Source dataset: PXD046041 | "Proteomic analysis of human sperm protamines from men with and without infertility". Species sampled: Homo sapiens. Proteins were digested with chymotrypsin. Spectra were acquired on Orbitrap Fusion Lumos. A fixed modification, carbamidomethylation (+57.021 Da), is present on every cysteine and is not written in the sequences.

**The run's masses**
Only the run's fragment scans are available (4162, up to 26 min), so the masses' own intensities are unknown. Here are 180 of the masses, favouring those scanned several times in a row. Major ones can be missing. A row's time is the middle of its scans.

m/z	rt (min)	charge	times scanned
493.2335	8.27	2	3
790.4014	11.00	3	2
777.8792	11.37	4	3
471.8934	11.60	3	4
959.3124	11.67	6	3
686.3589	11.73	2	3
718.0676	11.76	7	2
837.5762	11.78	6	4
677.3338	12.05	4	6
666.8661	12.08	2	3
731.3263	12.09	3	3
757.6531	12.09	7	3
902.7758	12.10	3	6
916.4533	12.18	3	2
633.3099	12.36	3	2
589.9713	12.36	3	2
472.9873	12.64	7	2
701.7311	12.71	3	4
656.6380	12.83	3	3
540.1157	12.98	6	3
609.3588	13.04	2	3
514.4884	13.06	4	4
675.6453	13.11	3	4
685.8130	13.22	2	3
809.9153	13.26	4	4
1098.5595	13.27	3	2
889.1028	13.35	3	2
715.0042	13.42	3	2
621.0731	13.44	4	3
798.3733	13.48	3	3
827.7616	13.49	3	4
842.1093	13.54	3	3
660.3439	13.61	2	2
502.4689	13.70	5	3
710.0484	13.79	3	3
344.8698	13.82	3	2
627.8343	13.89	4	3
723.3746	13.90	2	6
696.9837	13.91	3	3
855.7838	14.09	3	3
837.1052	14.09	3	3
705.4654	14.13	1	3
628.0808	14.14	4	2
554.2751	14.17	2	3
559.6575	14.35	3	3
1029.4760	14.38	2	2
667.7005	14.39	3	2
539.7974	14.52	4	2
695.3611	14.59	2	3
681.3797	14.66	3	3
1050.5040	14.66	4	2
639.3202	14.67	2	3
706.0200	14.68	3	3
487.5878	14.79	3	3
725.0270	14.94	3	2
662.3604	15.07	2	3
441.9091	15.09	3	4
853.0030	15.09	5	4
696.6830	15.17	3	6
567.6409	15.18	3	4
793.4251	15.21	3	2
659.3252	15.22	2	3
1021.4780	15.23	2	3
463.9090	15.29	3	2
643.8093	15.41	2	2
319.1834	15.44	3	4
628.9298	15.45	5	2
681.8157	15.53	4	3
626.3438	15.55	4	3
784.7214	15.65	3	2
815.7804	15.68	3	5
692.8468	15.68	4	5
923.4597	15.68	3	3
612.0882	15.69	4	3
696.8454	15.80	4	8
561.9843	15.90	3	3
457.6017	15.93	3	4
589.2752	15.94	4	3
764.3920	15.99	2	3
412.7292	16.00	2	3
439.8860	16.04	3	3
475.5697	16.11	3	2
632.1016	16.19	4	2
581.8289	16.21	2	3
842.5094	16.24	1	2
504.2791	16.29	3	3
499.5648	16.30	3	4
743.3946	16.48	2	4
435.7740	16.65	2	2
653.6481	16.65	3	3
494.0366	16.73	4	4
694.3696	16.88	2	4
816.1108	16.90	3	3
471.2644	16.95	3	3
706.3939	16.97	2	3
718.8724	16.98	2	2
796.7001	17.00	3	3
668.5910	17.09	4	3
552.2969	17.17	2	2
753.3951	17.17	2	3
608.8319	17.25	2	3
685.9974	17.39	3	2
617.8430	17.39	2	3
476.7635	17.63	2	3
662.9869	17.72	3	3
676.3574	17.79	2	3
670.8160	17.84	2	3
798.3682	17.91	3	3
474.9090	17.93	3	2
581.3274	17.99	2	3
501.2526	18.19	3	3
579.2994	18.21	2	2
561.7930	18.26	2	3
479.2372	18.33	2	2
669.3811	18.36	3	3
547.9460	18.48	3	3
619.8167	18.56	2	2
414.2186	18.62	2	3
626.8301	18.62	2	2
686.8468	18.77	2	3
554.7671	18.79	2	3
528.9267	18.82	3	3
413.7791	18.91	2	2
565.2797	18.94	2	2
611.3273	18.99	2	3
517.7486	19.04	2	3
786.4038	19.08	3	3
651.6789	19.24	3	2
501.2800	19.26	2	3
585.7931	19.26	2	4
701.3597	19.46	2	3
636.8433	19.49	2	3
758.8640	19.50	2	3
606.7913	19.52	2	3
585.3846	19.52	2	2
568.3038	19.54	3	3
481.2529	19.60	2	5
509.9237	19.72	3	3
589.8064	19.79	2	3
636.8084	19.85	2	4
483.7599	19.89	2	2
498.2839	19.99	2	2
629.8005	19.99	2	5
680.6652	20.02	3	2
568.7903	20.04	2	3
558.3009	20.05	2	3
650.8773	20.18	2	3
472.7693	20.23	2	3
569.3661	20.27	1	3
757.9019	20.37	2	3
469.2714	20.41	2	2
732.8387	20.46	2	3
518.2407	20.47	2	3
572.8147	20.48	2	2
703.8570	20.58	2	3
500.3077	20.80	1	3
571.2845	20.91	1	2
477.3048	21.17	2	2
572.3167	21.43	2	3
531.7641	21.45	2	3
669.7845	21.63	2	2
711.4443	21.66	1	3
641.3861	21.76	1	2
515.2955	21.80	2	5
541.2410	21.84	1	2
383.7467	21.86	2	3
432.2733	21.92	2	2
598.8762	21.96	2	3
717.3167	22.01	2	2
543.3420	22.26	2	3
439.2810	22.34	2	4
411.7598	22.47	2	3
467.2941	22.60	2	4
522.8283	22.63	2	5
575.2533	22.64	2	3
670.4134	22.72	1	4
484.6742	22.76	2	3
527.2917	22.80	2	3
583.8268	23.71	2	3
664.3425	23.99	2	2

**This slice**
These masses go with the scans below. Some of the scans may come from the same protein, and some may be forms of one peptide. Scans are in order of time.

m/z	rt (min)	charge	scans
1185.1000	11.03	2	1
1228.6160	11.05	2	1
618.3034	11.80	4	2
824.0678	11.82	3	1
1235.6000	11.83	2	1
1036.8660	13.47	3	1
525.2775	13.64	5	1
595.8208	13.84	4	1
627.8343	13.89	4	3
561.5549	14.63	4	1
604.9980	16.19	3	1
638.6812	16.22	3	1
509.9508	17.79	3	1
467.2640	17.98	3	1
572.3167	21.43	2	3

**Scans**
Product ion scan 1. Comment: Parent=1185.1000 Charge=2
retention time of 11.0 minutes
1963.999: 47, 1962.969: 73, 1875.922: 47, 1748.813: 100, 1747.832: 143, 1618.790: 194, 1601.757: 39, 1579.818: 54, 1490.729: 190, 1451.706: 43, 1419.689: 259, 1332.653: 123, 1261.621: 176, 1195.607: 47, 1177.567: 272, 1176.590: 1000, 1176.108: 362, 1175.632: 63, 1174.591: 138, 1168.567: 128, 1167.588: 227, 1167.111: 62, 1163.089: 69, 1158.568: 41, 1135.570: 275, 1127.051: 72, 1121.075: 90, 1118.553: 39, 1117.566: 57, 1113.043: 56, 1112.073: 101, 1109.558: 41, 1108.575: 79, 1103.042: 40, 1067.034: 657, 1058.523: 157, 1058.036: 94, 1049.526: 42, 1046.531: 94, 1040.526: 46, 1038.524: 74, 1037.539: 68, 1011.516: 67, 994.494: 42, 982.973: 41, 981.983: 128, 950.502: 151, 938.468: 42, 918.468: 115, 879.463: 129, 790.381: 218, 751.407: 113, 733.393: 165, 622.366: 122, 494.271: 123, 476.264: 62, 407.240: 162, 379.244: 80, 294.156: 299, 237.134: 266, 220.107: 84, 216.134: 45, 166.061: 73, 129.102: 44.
Ranking:
1. VHGLSKEQASASGAQKGRTQGGSQ, very strong
Matched peaks:
internal-SK: 216.134
b(2): 237.134
b(3): 294.156
a(4): 379.244
b(4): 407.240
b(5)-H2O: 476.264
b(5): 494.271
b(6): 622.366
b(7)-H2O: 733.393
b(7): 751.407
y(8): 790.381
b(8): 879.463
y(9): 918.468
y(19)++: 938.468
b(9): 950.502
y(20)++: 981.983
b(20)++: 1011.516
b(10): 1037.539
y(21)++: 1038.524
y(10): 1046.531
y(22)-H2O++: 1058.036
y(22)-NH3++: 1058.523
y(22)++: 1067.034
b(11): 1108.575
b(23)++: 1112.073
y(11): 1117.566
y(23)-NH3++: 1127.051
y(23)++: 1135.570
y(12): 1174.591
parent-NH3++: 1176.590
b(12): 1195.607
y(13): 1261.621
y(14): 1332.653
y(15): 1419.689
b(15): 1451.706
y(16): 1490.729
b(16): 1579.818
y(17)-NH3: 1601.757
y(17): 1618.790
y(18): 1747.832
y(19): 1875.922
y(20): 1962.969

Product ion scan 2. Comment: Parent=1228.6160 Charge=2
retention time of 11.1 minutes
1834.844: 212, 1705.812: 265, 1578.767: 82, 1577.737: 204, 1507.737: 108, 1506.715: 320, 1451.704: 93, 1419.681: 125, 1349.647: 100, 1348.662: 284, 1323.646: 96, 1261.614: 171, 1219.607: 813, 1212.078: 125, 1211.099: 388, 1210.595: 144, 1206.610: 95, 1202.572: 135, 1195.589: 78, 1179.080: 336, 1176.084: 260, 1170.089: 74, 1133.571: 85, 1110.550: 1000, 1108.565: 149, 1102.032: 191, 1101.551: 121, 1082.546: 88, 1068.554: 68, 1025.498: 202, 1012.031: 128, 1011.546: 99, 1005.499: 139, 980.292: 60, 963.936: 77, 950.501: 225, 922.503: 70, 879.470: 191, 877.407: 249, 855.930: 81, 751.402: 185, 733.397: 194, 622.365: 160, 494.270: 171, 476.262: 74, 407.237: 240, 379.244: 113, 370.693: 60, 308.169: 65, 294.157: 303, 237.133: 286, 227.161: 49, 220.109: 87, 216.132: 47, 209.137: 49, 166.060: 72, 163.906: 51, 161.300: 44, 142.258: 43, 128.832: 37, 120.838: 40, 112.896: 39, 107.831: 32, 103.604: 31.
Compared with scan 1, this peptide measures about 87.03 Da heavier. Shared peaks include scan 1's b(5), b(6), b(7), b(8), b(9), b(11), b(12) and b(15). Moved by the same mass: that scan's y(8) to 877.407 (y(9) here), y(9) to 1005.499 (y(10) here), y(10) to 1133.571 (y(11) here), y(12) to 1261.614 (y(13) here), y(13) to 1348.662 (y(14) here).
Ranking:
1. VHGLSKEQASASGAQKGRTQGGSQS, very strong
Matched peaks:
a(2): 209.137
internal-SK: 216.132
b(2): 237.133
b(3): 294.157
internal-HGL: 308.169
a(4): 379.244
b(4): 407.237
b(5)-H2O: 476.262
b(5): 494.270
b(6): 622.365
b(7)-H2O: 733.397
b(7): 751.402
y(9): 877.407
b(8): 879.470
a(9): 922.503
b(9): 950.501
y(10): 1005.499
b(20)++: 1011.546
y(21)++: 1025.498
b(22)++: 1068.554
y(23)-H2O++: 1101.551
y(23)-NH3++: 1102.032
b(11): 1108.565
y(23)++: 1110.550
y(11): 1133.571
y(24)-H2O++: 1170.089
b(24)++: 1176.084
y(24)++: 1179.080
b(12): 1195.589
parent-H2O++: 1219.607
y(13): 1261.614
b(14): 1323.646
y(14): 1348.662
y(15): 1419.681
b(15): 1451.704
y(16): 1506.715
y(17): 1577.737
y(18): 1705.812
y(19): 1834.844

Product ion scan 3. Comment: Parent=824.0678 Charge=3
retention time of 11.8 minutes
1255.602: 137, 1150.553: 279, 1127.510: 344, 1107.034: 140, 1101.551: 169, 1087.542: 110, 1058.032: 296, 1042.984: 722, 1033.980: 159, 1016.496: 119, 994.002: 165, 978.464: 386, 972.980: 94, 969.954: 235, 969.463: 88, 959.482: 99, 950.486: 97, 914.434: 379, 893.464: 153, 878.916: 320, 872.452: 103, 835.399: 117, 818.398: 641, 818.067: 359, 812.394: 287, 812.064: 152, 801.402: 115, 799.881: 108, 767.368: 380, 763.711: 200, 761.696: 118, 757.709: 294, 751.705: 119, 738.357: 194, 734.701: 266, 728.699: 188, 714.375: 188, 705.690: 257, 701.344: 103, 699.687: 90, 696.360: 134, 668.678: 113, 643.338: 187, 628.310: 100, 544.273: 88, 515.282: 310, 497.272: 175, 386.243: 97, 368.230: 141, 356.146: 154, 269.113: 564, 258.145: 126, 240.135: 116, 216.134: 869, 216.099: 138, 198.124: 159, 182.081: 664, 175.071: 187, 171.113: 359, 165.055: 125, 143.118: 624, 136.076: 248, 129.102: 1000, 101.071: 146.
Ranking:
1. GLSKEQASASGAQKGRTQGGSQSSY, very strong
Matched peaks:
Imm-Q: 101.071
Imm-Y: 136.076
a(2): 143.118
b(2): 171.113
internal-SS: 175.071
y(1): 182.081
internal-SK-H2O: 198.124
internal-SQ: 216.099
internal-SK: 216.134
b(3)-H2O: 240.135
b(3): 258.145
y(2): 269.113
y(3): 356.146
b(4)-H2O: 368.230
b(4): 386.243
b(5)-H2O: 497.272
b(5): 515.282
b(12)++: 544.273
y(12)++: 628.310
b(6): 643.338
b(7): 714.375
y(22)+++: 738.357
y(23)+++: 767.368
y(16)++: 799.881
parent-H2O+++: 818.067
parent-NH3+++: 818.398
y(17)++: 835.399
b(9): 872.452
y(18)++: 878.916
b(18)++: 893.464
y(19)++: 914.434
b(20)++: 950.486
b(10): 959.482
y(20)-H2O++: 969.463
y(20)-NH3++: 969.954
y(20)++: 978.464
b(21)++: 994.002
b(11): 1016.496
y(21)-H2O++: 1033.980
y(21)++: 1042.984
b(22)++: 1058.032
b(12): 1087.542
b(23)++: 1101.551
y(22)++: 1107.034
y(11): 1127.510
y(23)++: 1150.553
y(12): 1255.602

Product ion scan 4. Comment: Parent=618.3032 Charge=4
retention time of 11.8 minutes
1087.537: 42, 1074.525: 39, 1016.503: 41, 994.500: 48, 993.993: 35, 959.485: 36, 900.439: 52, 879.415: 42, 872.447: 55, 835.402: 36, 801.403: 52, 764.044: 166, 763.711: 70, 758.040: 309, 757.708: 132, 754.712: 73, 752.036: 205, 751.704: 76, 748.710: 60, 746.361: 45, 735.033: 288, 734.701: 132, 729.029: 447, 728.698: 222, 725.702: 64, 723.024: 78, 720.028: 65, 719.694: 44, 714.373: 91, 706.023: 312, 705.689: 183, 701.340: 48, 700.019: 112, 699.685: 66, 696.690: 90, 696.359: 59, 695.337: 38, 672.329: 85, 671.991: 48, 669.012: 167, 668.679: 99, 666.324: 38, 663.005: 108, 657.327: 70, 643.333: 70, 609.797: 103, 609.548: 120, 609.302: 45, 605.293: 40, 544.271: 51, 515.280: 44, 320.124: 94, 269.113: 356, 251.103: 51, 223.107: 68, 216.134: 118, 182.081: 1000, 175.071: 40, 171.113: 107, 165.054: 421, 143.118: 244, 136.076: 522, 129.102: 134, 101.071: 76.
The same neutral mass as scan 3, at another charge and at about the same time. Shared peaks include that scan's b(10), b(11), b(12), b(12)++, b(21)++, y(1), y(2) and y(17)++.
Ranking:
1. GLSKEQASASGAQKGRTQGGSQSSY, very strong
Matched peaks:
Imm-Q: 101.071
Imm-Y: 136.076
a(2): 143.118
b(2): 171.113
internal-SS: 175.071
y(1): 182.081
internal-SK: 216.134
y(2)-H2O: 251.103
y(2): 269.113
b(5): 515.280
b(12)++: 544.271
b(6): 643.333
b(21)+++: 663.005
b(7)-H2O: 696.359
b(22)+++: 705.689
b(22)+++ isotope: 706.023
b(7): 714.373
b(23)+++: 734.701
b(23)+++ isotope: 735.033
b(24)+++: 763.711
b(24)+++ isotope: 764.044
b(8): 801.403
y(17)++: 835.402
b(9): 872.447
b(10): 959.485
b(21)++: 993.993
b(21)++ isotope: 994.500
b(11): 1016.503
b(12): 1087.537

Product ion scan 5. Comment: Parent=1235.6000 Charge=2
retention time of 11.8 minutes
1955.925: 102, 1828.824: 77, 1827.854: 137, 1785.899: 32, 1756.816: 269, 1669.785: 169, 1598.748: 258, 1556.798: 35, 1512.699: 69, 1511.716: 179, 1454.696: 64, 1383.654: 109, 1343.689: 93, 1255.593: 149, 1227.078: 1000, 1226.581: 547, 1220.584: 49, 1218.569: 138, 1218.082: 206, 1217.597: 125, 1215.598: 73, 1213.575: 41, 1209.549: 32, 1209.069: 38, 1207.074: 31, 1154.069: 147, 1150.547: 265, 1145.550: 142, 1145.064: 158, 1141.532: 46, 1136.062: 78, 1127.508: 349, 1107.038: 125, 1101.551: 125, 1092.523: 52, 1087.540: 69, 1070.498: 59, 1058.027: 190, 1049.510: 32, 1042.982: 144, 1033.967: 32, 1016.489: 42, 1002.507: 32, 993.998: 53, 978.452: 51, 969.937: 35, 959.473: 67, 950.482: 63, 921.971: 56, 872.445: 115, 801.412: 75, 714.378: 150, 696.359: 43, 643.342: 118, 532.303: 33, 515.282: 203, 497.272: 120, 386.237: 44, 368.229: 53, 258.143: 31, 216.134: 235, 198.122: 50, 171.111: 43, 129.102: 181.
Same neutral mass as scan 4, at another charge and at about the same time. Shared peaks include that scan's b(6), b(7), b(8), b(9), b(10), b(11), b(12) and b(21)++.
Ranking:
1. GLSKEQASASGAQKGRTQGGSQSSY, very strong
Matched peaks:
b(2): 171.111
internal-SK-H2O: 198.122
internal-SK: 216.134
b(3): 258.143
b(4)-H2O: 368.229
b(4): 386.237
b(5)-H2O: 497.272
b(5): 515.282
b(6): 643.342
b(7)-H2O: 696.359
b(7): 714.378
b(8): 801.412
b(9): 872.445
b(19)++: 921.971
b(20)++: 950.482
b(10): 959.473
y(20)-NH3++: 969.937
y(20)++: 978.452
b(21)++: 993.998
b(11): 1016.489
y(21)-H2O++: 1033.967
y(21)++: 1042.982
b(22)-NH3++: 1049.510
b(22)++: 1058.027
y(10): 1070.498
b(12): 1087.540
b(23)-H2O++: 1092.523
b(23)++: 1101.551
y(22)++: 1107.038
y(11): 1127.508
b(24)-H2O++: 1136.062
y(23)-H2O++: 1141.532
b(24)++: 1145.064
y(23)++: 1150.547
y(24)++: 1207.074
b(13): 1215.598
parent-H2O++: 1226.581
parent-NH3++: 1227.078
y(12): 1255.593
b(14): 1343.689
y(13): 1383.654
y(14): 1454.696
y(15): 1511.716
b(16): 1556.798
y(16): 1598.748
y(17): 1669.785
y(18): 1756.816
b(18): 1785.899
y(19): 1827.854
y(20): 1955.925

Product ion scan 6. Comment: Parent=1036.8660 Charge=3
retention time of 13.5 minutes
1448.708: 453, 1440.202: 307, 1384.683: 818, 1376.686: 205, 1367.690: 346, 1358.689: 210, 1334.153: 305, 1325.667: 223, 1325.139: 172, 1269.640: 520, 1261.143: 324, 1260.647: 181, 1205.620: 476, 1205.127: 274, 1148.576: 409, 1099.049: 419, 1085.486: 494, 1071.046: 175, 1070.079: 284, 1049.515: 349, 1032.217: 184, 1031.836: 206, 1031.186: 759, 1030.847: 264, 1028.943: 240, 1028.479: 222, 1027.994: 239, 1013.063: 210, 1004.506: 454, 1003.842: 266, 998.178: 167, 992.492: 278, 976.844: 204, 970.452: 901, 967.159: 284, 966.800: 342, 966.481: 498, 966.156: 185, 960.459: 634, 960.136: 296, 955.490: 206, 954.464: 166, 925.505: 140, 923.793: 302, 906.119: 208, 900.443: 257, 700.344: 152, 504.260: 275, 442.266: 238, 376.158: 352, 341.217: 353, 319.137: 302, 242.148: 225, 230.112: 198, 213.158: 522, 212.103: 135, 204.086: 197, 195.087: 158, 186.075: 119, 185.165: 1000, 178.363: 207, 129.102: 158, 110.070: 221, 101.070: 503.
Ranking:
1. VLQTEELVVNKQQRETKN(deam)SHQNKGHY, moderate
2. VLQTEELVVNKQQRETKNSHQN(deam)KGHY, very weak
The site of the modification is ambiguous.
Matched peaks (first sequence):
Imm-Q: 101.070
Imm-H: 110.070
a(2): 185.165
internal-GH: 195.087
internal-QT-H2O: 212.103
b(2): 213.158
internal-QT: 230.112
internal-LQ: 242.148
y(2): 319.137
b(3): 341.217
y(3): 376.158
b(4): 442.266
y(4): 504.260
b(6): 700.344
y(8): 970.452
y(16)++: 992.492
y(25)+++: 1003.842
parent-H2O+++: 1030.847
parent-NH3+++: 1031.186
y(17)++: 1049.515
b(18)++: 1070.079
y(9): 1085.486
y(18)++: 1099.049
y(19)++: 1148.576
y(20)++: 1205.127
y(20)++ isotope: 1205.620
y(21)-H2O++: 1260.647
y(21)-NH3++: 1261.143
y(21)++: 1269.640
y(22)-H2O++: 1325.139
y(22)-NH3++: 1325.667
y(22)++: 1334.153
b(23)-NH3++: 1358.689
y(23)++: 1384.683
y(24)-NH3++: 1440.202
y(24)++: 1448.708

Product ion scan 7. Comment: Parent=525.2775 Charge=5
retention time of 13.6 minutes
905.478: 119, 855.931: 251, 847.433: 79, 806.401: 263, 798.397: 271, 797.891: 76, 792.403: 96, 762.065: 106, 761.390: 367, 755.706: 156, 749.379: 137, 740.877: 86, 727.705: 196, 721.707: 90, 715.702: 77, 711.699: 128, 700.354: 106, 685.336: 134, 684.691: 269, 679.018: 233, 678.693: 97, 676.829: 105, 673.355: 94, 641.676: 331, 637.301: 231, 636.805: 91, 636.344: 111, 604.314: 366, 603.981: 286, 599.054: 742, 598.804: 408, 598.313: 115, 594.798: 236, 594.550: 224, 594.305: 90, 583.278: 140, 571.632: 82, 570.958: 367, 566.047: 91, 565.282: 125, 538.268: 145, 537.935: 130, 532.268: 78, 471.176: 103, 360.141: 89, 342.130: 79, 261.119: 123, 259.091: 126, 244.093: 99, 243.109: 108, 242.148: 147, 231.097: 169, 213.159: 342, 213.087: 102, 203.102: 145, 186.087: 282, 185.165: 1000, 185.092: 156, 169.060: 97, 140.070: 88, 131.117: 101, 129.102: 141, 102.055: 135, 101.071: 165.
Ranking:
1. VLQTEELVVNKQQRETKNSHQN, very strong
Matched peaks:
Imm-Q: 101.071
Imm-E: 102.055
a(2): 185.165
internal-TE-CO: 203.102
internal-TE-H2O: 213.087
b(2): 213.159
internal-TE: 231.097
internal-LQ: 242.148
y(4)++: 243.109
y(2)-NH3: 244.093
internal-EE: 259.091
y(2): 261.119
internal-TEE-H2O: 342.130
internal-TEE: 360.141
y(13)+++: 537.935
y(13)+++ isotope: 538.268
y(14)+++: 570.958
y(15)+++: 603.981
y(15)+++ isotope: 604.314
y(16)+++: 641.676
y(17)+++: 684.691
y(11)++: 685.336
b(6): 700.354
y(18)+++: 727.705
y(12)++: 749.379
y(19)+++: 761.390
y(13)-NH3++: 797.891
y(13)++: 806.401
y(14)++: 855.931

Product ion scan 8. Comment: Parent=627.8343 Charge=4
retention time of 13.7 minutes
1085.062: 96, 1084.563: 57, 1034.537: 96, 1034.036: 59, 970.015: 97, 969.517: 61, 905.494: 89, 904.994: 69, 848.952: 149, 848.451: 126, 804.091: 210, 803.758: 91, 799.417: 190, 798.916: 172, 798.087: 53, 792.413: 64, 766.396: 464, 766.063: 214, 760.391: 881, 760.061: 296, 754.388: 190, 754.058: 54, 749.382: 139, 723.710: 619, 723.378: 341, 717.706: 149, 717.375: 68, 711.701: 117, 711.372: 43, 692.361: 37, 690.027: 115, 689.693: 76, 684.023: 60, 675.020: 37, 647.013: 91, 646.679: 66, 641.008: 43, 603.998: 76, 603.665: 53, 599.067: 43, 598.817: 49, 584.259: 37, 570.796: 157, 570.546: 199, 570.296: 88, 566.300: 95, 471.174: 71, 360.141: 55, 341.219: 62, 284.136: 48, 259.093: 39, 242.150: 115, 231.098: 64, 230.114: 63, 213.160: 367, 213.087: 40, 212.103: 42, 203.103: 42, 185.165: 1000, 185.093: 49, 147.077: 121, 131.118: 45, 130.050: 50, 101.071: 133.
Relative to scan 7, the neutral mass is about 114.04 Da lighter. Shared peaks include that scan's b(2). Shifted by that mass, divided by the ion's charge: scan 7's y(2) to 147.077 (y(1) here), y(12)++ to 692.361 (y(11)++ here), y(13)++ to 749.382 (y(12)++ here), y(14)++ to 798.916 (y(13)++ here), y(16)+++ to 603.665 (y(15)+++ here).
Ranking:
1. VLQTEELVVNKQQRETKNSHQ, very strong
Matched peaks:
Imm-Q: 101.071
y(1)-NH3: 130.050
y(1): 147.077
a(2): 185.165
b(2): 213.160
y(2): 284.136
b(3): 341.219
internal-TEE: 360.141
y(15)+++: 603.665
y(15)+++ isotope: 603.998
y(16)+++: 646.679
y(16)+++ isotope: 647.013
y(17)+++: 689.693
y(17)+++ isotope: 690.027
y(11)++: 692.361
y(18)+++: 723.378
y(18)+++ isotope: 723.710
y(12)++: 749.382
y(19)+++: 766.063
y(19)+++ isotope: 766.396
y(13)++: 798.916
y(13)++ isotope: 799.417
y(20)+++: 803.758
y(20)+++ isotope: 804.091
y(14)++: 848.451
y(14)++ isotope: 848.952
y(15)++: 904.994
y(15)++ isotope: 905.494
y(16)++: 969.517
y(16)++ isotope: 970.015
y(17)++: 1034.036
y(17)++ isotope: 1034.537
y(18)++: 1084.563
y(18)++ isotope: 1085.062

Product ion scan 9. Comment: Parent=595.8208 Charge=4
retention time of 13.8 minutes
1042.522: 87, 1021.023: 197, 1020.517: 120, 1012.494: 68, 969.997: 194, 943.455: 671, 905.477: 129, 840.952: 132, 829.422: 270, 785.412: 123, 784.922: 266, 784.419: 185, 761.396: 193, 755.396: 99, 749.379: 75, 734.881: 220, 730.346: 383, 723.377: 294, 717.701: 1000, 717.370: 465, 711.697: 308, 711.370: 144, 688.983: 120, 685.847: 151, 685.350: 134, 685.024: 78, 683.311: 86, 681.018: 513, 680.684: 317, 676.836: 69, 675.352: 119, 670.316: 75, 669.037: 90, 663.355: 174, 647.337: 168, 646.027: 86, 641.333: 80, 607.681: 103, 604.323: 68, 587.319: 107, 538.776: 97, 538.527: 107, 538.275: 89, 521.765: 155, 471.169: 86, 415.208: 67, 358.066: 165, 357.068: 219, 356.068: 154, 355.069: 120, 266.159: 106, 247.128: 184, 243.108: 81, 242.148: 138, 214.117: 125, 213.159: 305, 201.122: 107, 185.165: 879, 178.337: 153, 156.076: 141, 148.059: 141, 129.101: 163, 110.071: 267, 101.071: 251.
Against scan 8, the neutral mass is about 128.05 Da lighter. The peaks in common include scan 8's b(2). Shifted by that mass, divided by the ion's charge: scan 8's y(12)++ to 685.350 (y(11)++ here), y(13)++ to 734.881 (y(12)++ here), y(14)++ to 784.419 (y(13)++ here), y(15)++ to 840.952 (y(14)++ here), y(16)++ to 905.477 (y(15)++ here).
Ranking:
1. VLQTEELVVNKQQRETKNSH, very strong
Matched peaks:
Imm-Q: 101.071
Imm-H: 110.071
y(1): 156.076
a(2): 185.165
b(2): 213.159
y(2): 243.108
y(11)-NH3++: 676.836
y(17)+++: 680.684
y(17)+++ isotope: 681.018
b(6)-NH3: 683.311
y(11)++: 685.350
y(11)++ isotope: 685.847
y(18)+++: 723.377
y(12)++: 734.881
y(13)++: 784.419
y(13)++ isotope: 784.922
y(14)++: 840.952
y(15)++: 905.477
y(16)++: 969.997
y(17)++: 1020.517
y(17)++ isotope: 1021.023

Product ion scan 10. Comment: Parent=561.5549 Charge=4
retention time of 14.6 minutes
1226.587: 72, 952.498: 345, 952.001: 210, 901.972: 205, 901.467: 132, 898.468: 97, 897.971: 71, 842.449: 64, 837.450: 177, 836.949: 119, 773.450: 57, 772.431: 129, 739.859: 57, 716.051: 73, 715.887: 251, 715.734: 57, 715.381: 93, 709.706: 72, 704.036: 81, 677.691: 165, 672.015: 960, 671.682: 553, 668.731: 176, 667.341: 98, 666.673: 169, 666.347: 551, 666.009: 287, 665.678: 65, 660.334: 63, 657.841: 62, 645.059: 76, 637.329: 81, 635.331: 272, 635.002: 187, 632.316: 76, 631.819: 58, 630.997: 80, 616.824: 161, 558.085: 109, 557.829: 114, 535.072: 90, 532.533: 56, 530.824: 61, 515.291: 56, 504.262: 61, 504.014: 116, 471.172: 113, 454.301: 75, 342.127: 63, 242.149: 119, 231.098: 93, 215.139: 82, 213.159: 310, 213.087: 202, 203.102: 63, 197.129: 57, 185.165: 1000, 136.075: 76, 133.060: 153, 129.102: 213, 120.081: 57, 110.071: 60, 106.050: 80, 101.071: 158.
Compared with scan 9, the neutral mass is about 137.06 Da lighter. Recurring here: scan 9's b(2). Moved by the same mass, divided by the ion's charge: that scan's y(11)++ to 616.824 (y(10)++ here), y(12)++ to 666.347 (y(11)++ here), y(13)++ to 715.887 (y(12)++ here), y(14)++ to 772.431 (y(13)++ here), y(15)++ to 836.949 (y(14)++ here).
Ranking:
1. VLQTEELVVNKQQRETKNS, very strong
Matched peaks:
Imm-Q: 101.071
y(1): 106.050
a(2): 185.165
b(2): 213.159
y(13)+++: 515.291
y(10)++: 616.824
y(16)+++: 635.002
y(16)+++ isotope: 635.331
y(11)-NH3++: 657.841
y(11)++: 666.347
y(17)+++: 677.691
y(18)+++: 715.381
y(12)++: 715.887
y(13)++: 772.431
y(14)++: 836.949
y(14)++ isotope: 837.450
y(15)++: 901.467
y(15)++ isotope: 901.972
y(16)++: 952.001
y(16)++ isotope: 952.498

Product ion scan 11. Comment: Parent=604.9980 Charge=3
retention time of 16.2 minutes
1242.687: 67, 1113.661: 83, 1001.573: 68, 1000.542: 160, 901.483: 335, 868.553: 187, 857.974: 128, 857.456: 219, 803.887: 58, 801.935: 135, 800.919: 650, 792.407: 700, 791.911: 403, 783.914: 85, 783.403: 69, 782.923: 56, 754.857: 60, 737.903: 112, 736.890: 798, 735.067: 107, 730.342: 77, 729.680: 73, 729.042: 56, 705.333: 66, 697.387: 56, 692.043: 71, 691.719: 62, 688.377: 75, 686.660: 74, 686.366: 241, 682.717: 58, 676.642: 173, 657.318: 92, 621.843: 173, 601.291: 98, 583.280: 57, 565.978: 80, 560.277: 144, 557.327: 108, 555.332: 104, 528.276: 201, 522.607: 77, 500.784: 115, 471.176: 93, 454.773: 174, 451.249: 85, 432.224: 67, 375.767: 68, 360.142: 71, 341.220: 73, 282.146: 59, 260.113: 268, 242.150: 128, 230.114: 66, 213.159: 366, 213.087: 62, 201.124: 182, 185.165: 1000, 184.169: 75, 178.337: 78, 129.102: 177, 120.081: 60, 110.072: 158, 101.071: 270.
Relative to scan 10, the neutral mass is about 430.22 Da lighter. Shared peaks include that scan's b(2). Shifted by that mass, divided by the ion's charge: that scan's y(11)++ to 451.249 (y(7)++ here), y(12)++ to 500.784 (y(8)++ here), y(13)++ to 557.327 (y(9)++ here), y(14)++ to 621.843 (y(10)++ here), y(15)++ to 686.366 (y(11)++ here).
Ranking:
1. VLQTEELVVNKQQRE, very strong
Matched peaks:
Imm-Q: 101.071
a(2): 185.165
b(2): 213.159
internal-QT: 230.114
internal-LQ: 242.150
b(3): 341.220
internal-TEE: 360.142
y(3): 432.224
y(7)++: 451.249
y(8)++: 500.784
y(9)++: 557.327
y(4): 560.277
y(10)++: 621.843
y(11)++: 686.366
y(5): 688.377
y(12)++: 736.890
y(13)-H2O++: 791.911
y(13)-NH3++: 792.407
y(13)++: 800.919
y(14)++: 857.456
y(7): 901.483
y(8): 1000.542
y(10): 1242.687

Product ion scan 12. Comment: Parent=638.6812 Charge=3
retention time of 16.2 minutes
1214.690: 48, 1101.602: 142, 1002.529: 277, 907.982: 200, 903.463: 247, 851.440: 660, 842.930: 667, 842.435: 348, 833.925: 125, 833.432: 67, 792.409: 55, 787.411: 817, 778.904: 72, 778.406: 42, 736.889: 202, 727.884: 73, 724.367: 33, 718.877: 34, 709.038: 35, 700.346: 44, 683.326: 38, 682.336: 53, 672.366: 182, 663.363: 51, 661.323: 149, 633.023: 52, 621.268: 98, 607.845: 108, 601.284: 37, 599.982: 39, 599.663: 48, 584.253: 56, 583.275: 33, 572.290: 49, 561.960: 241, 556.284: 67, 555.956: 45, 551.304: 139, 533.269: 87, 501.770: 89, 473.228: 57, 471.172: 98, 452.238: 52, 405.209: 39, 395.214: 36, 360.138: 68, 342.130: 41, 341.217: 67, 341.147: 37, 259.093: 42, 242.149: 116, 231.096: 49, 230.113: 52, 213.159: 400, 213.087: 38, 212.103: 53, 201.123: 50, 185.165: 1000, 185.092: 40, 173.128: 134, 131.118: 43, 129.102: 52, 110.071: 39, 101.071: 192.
Relative to scan 11, this peptide measures about 101.05 Da heavier. Shared peaks include that scan's b(2) and b(3). Shifted by that mass, divided by the ion's charge: that scan's y(3) to 533.269 (y(4) here), y(4) to 661.323 (y(5) here), y(7) to 1002.529 (y(8) here), y(7)++ to 501.770 (y(8)++ here), y(8) to 1101.602 (y(9) here).
Ranking:
1. VLQTEELVVNKQQRET, very strong
Matched peaks:
Imm-Q: 101.071
a(2): 185.165
internal-QT-H2O: 212.103
b(2): 213.159
internal-QT: 230.113
y(2)-H2O: 231.096
internal-LQ: 242.149
internal-EE: 259.093
b(3): 341.217
internal-TEE-H2O: 342.130
internal-TEE: 360.138
y(6)++: 395.214
y(3): 405.209
y(7)++: 452.238
y(8)++: 501.770
y(4): 533.269
y(9)++: 551.304
y(10)++: 607.845
y(5): 661.323
y(11)-H2O++: 663.363
y(11)++: 672.366
b(6)-H2O: 682.336
b(6)-NH3: 683.326
b(6): 700.346
y(12)-H2O++: 727.884
y(12)++: 736.889
y(13)-H2O++: 778.406
y(13)-NH3++: 778.904
y(13)++: 787.411
y(14)-H2O++: 842.435
y(14)-NH3++: 842.930
y(14)++: 851.440
y(7): 903.463
y(15)++: 907.982
y(8): 1002.529
y(9): 1101.602
y(10): 1214.690

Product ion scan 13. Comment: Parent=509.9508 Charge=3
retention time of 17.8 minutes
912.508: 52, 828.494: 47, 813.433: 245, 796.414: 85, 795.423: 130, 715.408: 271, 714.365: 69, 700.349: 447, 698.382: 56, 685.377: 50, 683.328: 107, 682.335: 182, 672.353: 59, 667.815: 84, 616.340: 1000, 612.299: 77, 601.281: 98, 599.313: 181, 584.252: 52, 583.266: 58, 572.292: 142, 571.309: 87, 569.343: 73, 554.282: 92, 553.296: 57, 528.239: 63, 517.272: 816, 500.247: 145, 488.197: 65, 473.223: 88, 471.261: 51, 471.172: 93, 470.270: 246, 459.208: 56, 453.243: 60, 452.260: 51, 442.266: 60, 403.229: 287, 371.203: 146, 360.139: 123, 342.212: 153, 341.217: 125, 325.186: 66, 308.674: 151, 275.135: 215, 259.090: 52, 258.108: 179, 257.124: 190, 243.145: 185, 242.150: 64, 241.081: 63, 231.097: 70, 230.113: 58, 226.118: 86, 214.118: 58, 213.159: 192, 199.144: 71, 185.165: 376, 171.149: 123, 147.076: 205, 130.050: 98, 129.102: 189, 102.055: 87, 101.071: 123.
Compared with scan 11, the neutral mass is about 285.14 Da lighter. Shared peaks include scan 11's b(2) and b(3). Shifted by that mass, divided by the ion's charge: that scan's y(4) to 275.135 (y(2) here), y(5) to 403.229 (y(3) here), y(7) to 616.340 (y(5) here), y(7)++ to 308.674 (y(5)++ here), y(8) to 715.408 (y(6) here).
Ranking:
1. VLQTEELVVNKQQ, very strong
Matched peaks:
Imm-Q: 101.071
Imm-E: 102.055
y(1)-NH3: 130.050
y(1): 147.076
internal-VV-CO: 171.149
a(2): 185.165
internal-VV: 199.144
b(2): 213.159
internal-VN: 214.118
internal-QT: 230.113
internal-TE: 231.097
internal-EE-H2O: 241.081
internal-LQ: 242.150
internal-NK: 243.145
y(2)-H2O: 257.124
y(2)-NH3: 258.108
internal-EE: 259.090
y(2): 275.135
y(5)++: 308.674
b(3): 341.217
internal-VNK: 342.212
internal-TEE: 360.139
internal-NKQ: 371.203
y(3): 403.229
b(4): 442.266
y(8)-H2O++: 470.270
internal-TEEL: 473.223
internal-QTEE: 488.197
y(4)-NH3: 500.247
y(4): 517.272
b(5)-H2O: 553.296
b(5)-NH3: 554.282
b(5): 571.309
y(5)-NH3: 599.313
y(5): 616.340
a(6): 672.353
b(6)-H2O: 682.335
b(6)-NH3: 683.328
y(6)-NH3: 698.382
b(6): 700.349
y(6): 715.408
b(7)-H2O: 795.423
b(7)-NH3: 796.414
b(7): 813.433
y(7): 828.494
b(8): 912.508

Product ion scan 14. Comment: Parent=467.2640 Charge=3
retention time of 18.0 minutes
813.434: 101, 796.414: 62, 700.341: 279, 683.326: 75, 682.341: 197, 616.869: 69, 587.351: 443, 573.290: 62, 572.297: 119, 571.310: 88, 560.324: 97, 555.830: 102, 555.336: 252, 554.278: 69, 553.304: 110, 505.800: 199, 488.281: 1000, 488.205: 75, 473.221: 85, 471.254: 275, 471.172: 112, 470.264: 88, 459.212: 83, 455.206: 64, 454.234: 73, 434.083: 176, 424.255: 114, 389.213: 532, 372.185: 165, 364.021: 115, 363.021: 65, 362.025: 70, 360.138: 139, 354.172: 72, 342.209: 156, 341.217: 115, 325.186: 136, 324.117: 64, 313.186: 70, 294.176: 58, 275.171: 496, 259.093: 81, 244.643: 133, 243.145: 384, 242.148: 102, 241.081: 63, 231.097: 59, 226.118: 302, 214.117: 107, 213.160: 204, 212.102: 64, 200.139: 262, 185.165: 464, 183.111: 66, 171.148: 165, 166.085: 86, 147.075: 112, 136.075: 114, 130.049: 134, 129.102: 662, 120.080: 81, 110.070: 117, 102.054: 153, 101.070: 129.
Compared with scan 13, this peptide measures about 128.06 Da lighter. Recurring here: that scan's b(2), b(3), b(5), b(6), b(7) and y(1). Shifted by that mass, divided by the ion's charge: scan 13's y(3) to 275.171 (y(2) here), y(4) to 389.213 (y(3) here), y(5) to 488.281 (y(4) here), y(5)++ to 244.643 (y(4)++ here), y(6) to 587.351 (y(5) here).
Ranking:
1. VLQTEELVVNKQ, very strong
Matched peaks:
Imm-Q: 101.070
Imm-E: 102.054
y(1)-NH3: 130.049
y(1): 147.075
a(2): 185.165
b(2): 213.160
internal-VN: 214.117
internal-TE: 231.097
internal-EE-H2O: 241.081
internal-LQ: 242.148
internal-NK: 243.145
y(4)++: 244.643
internal-EE: 259.093
y(2): 275.171
y(5)++: 294.176
internal-VVN: 313.186
b(3): 341.217
y(6)-NH3++: 342.209
internal-TEE: 360.138
y(3)-NH3: 372.185
y(3): 389.213
b(4)-H2O: 424.255
y(4)-NH3: 471.254
internal-TEEL: 473.221
y(4): 488.281
b(5)-H2O: 553.304
b(5)-NH3: 554.278
b(5): 571.310
y(5): 587.351
b(6)-H2O: 682.341
b(6)-NH3: 683.326
b(6): 700.341
b(7)-NH3: 796.414
b(7): 813.434

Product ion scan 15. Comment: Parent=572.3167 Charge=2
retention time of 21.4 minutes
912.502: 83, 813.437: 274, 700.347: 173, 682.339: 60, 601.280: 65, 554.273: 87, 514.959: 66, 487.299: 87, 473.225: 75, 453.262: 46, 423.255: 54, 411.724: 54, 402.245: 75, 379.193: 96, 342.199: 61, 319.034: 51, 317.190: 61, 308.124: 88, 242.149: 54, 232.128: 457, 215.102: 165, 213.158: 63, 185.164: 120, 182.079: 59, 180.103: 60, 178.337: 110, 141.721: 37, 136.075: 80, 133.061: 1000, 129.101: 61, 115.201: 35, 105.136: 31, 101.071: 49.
Against scan 14, the neutral mass is about 256.15 Da lighter. Recurring here: scan 14's b(2), b(6) and b(7). Shifted by that mass: that scan's y(3) to 133.061 (y(1) here), y(4) to 232.128 (y(2) here).
Ranking:
1. VLQTEELVVN, very strong
Matched peaks:
Imm-Q: 101.071
y(1): 133.061
a(2): 185.164
b(2): 213.158
y(2)-NH3: 215.102
y(2): 232.128
internal-LQ: 242.149
internal-ELV: 342.199
internal-TEEL: 473.225
b(5)-NH3: 554.273
b(6)-H2O: 682.339
b(6): 700.347
b(7): 813.437
b(8): 912.502

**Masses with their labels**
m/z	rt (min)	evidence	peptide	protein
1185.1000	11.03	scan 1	VHGLSKEQASASGAQKGRTQGGSQ	SEMG2
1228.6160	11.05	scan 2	VHGLSKEQASASGAQKGRTQGGSQS	SEMG2
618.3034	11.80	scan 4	GLSKEQASASGAQKGRTQGGSQSSY	SEMG2
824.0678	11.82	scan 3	GLSKEQASASGAQKGRTQGGSQSSY	SEMG2
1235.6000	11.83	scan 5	GLSKEQASASGAQKGRTQGGSQSSY	SEMG2
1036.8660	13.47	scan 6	VLQTEELVVNKQQRETKN(deam)SHQNKGHY (site uncertain)	SEMG2
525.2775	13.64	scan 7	VLQTEELVVNKQQRETKNSHQN	SEMG2
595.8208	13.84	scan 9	VLQTEELVVNKQQRETKNSH	SEMG2
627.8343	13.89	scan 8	VLQTEELVVNKQQRETKNSHQ	SEMG2
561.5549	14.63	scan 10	VLQTEELVVNKQQRETKNS	SEMG2
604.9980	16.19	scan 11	VLQTEELVVNKQQRE	SEMG2
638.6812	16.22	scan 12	VLQTEELVVNKQQRET	SEMG2
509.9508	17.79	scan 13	VLQTEELVVNKQQ	SEMG2
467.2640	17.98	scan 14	VLQTEELVVNKQ	SEMG2
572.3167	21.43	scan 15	VLQTEELVVN	SEMG2

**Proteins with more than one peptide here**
- Scans 1, 2, 3, 4, 5, 6, 7, 8, 9, 10, 11, 12, 13, 14 and 15: 13 peptides of Semenogelin-2 (SEMG2, Q02383). These scans cover residues 168-220 of its 582 residues.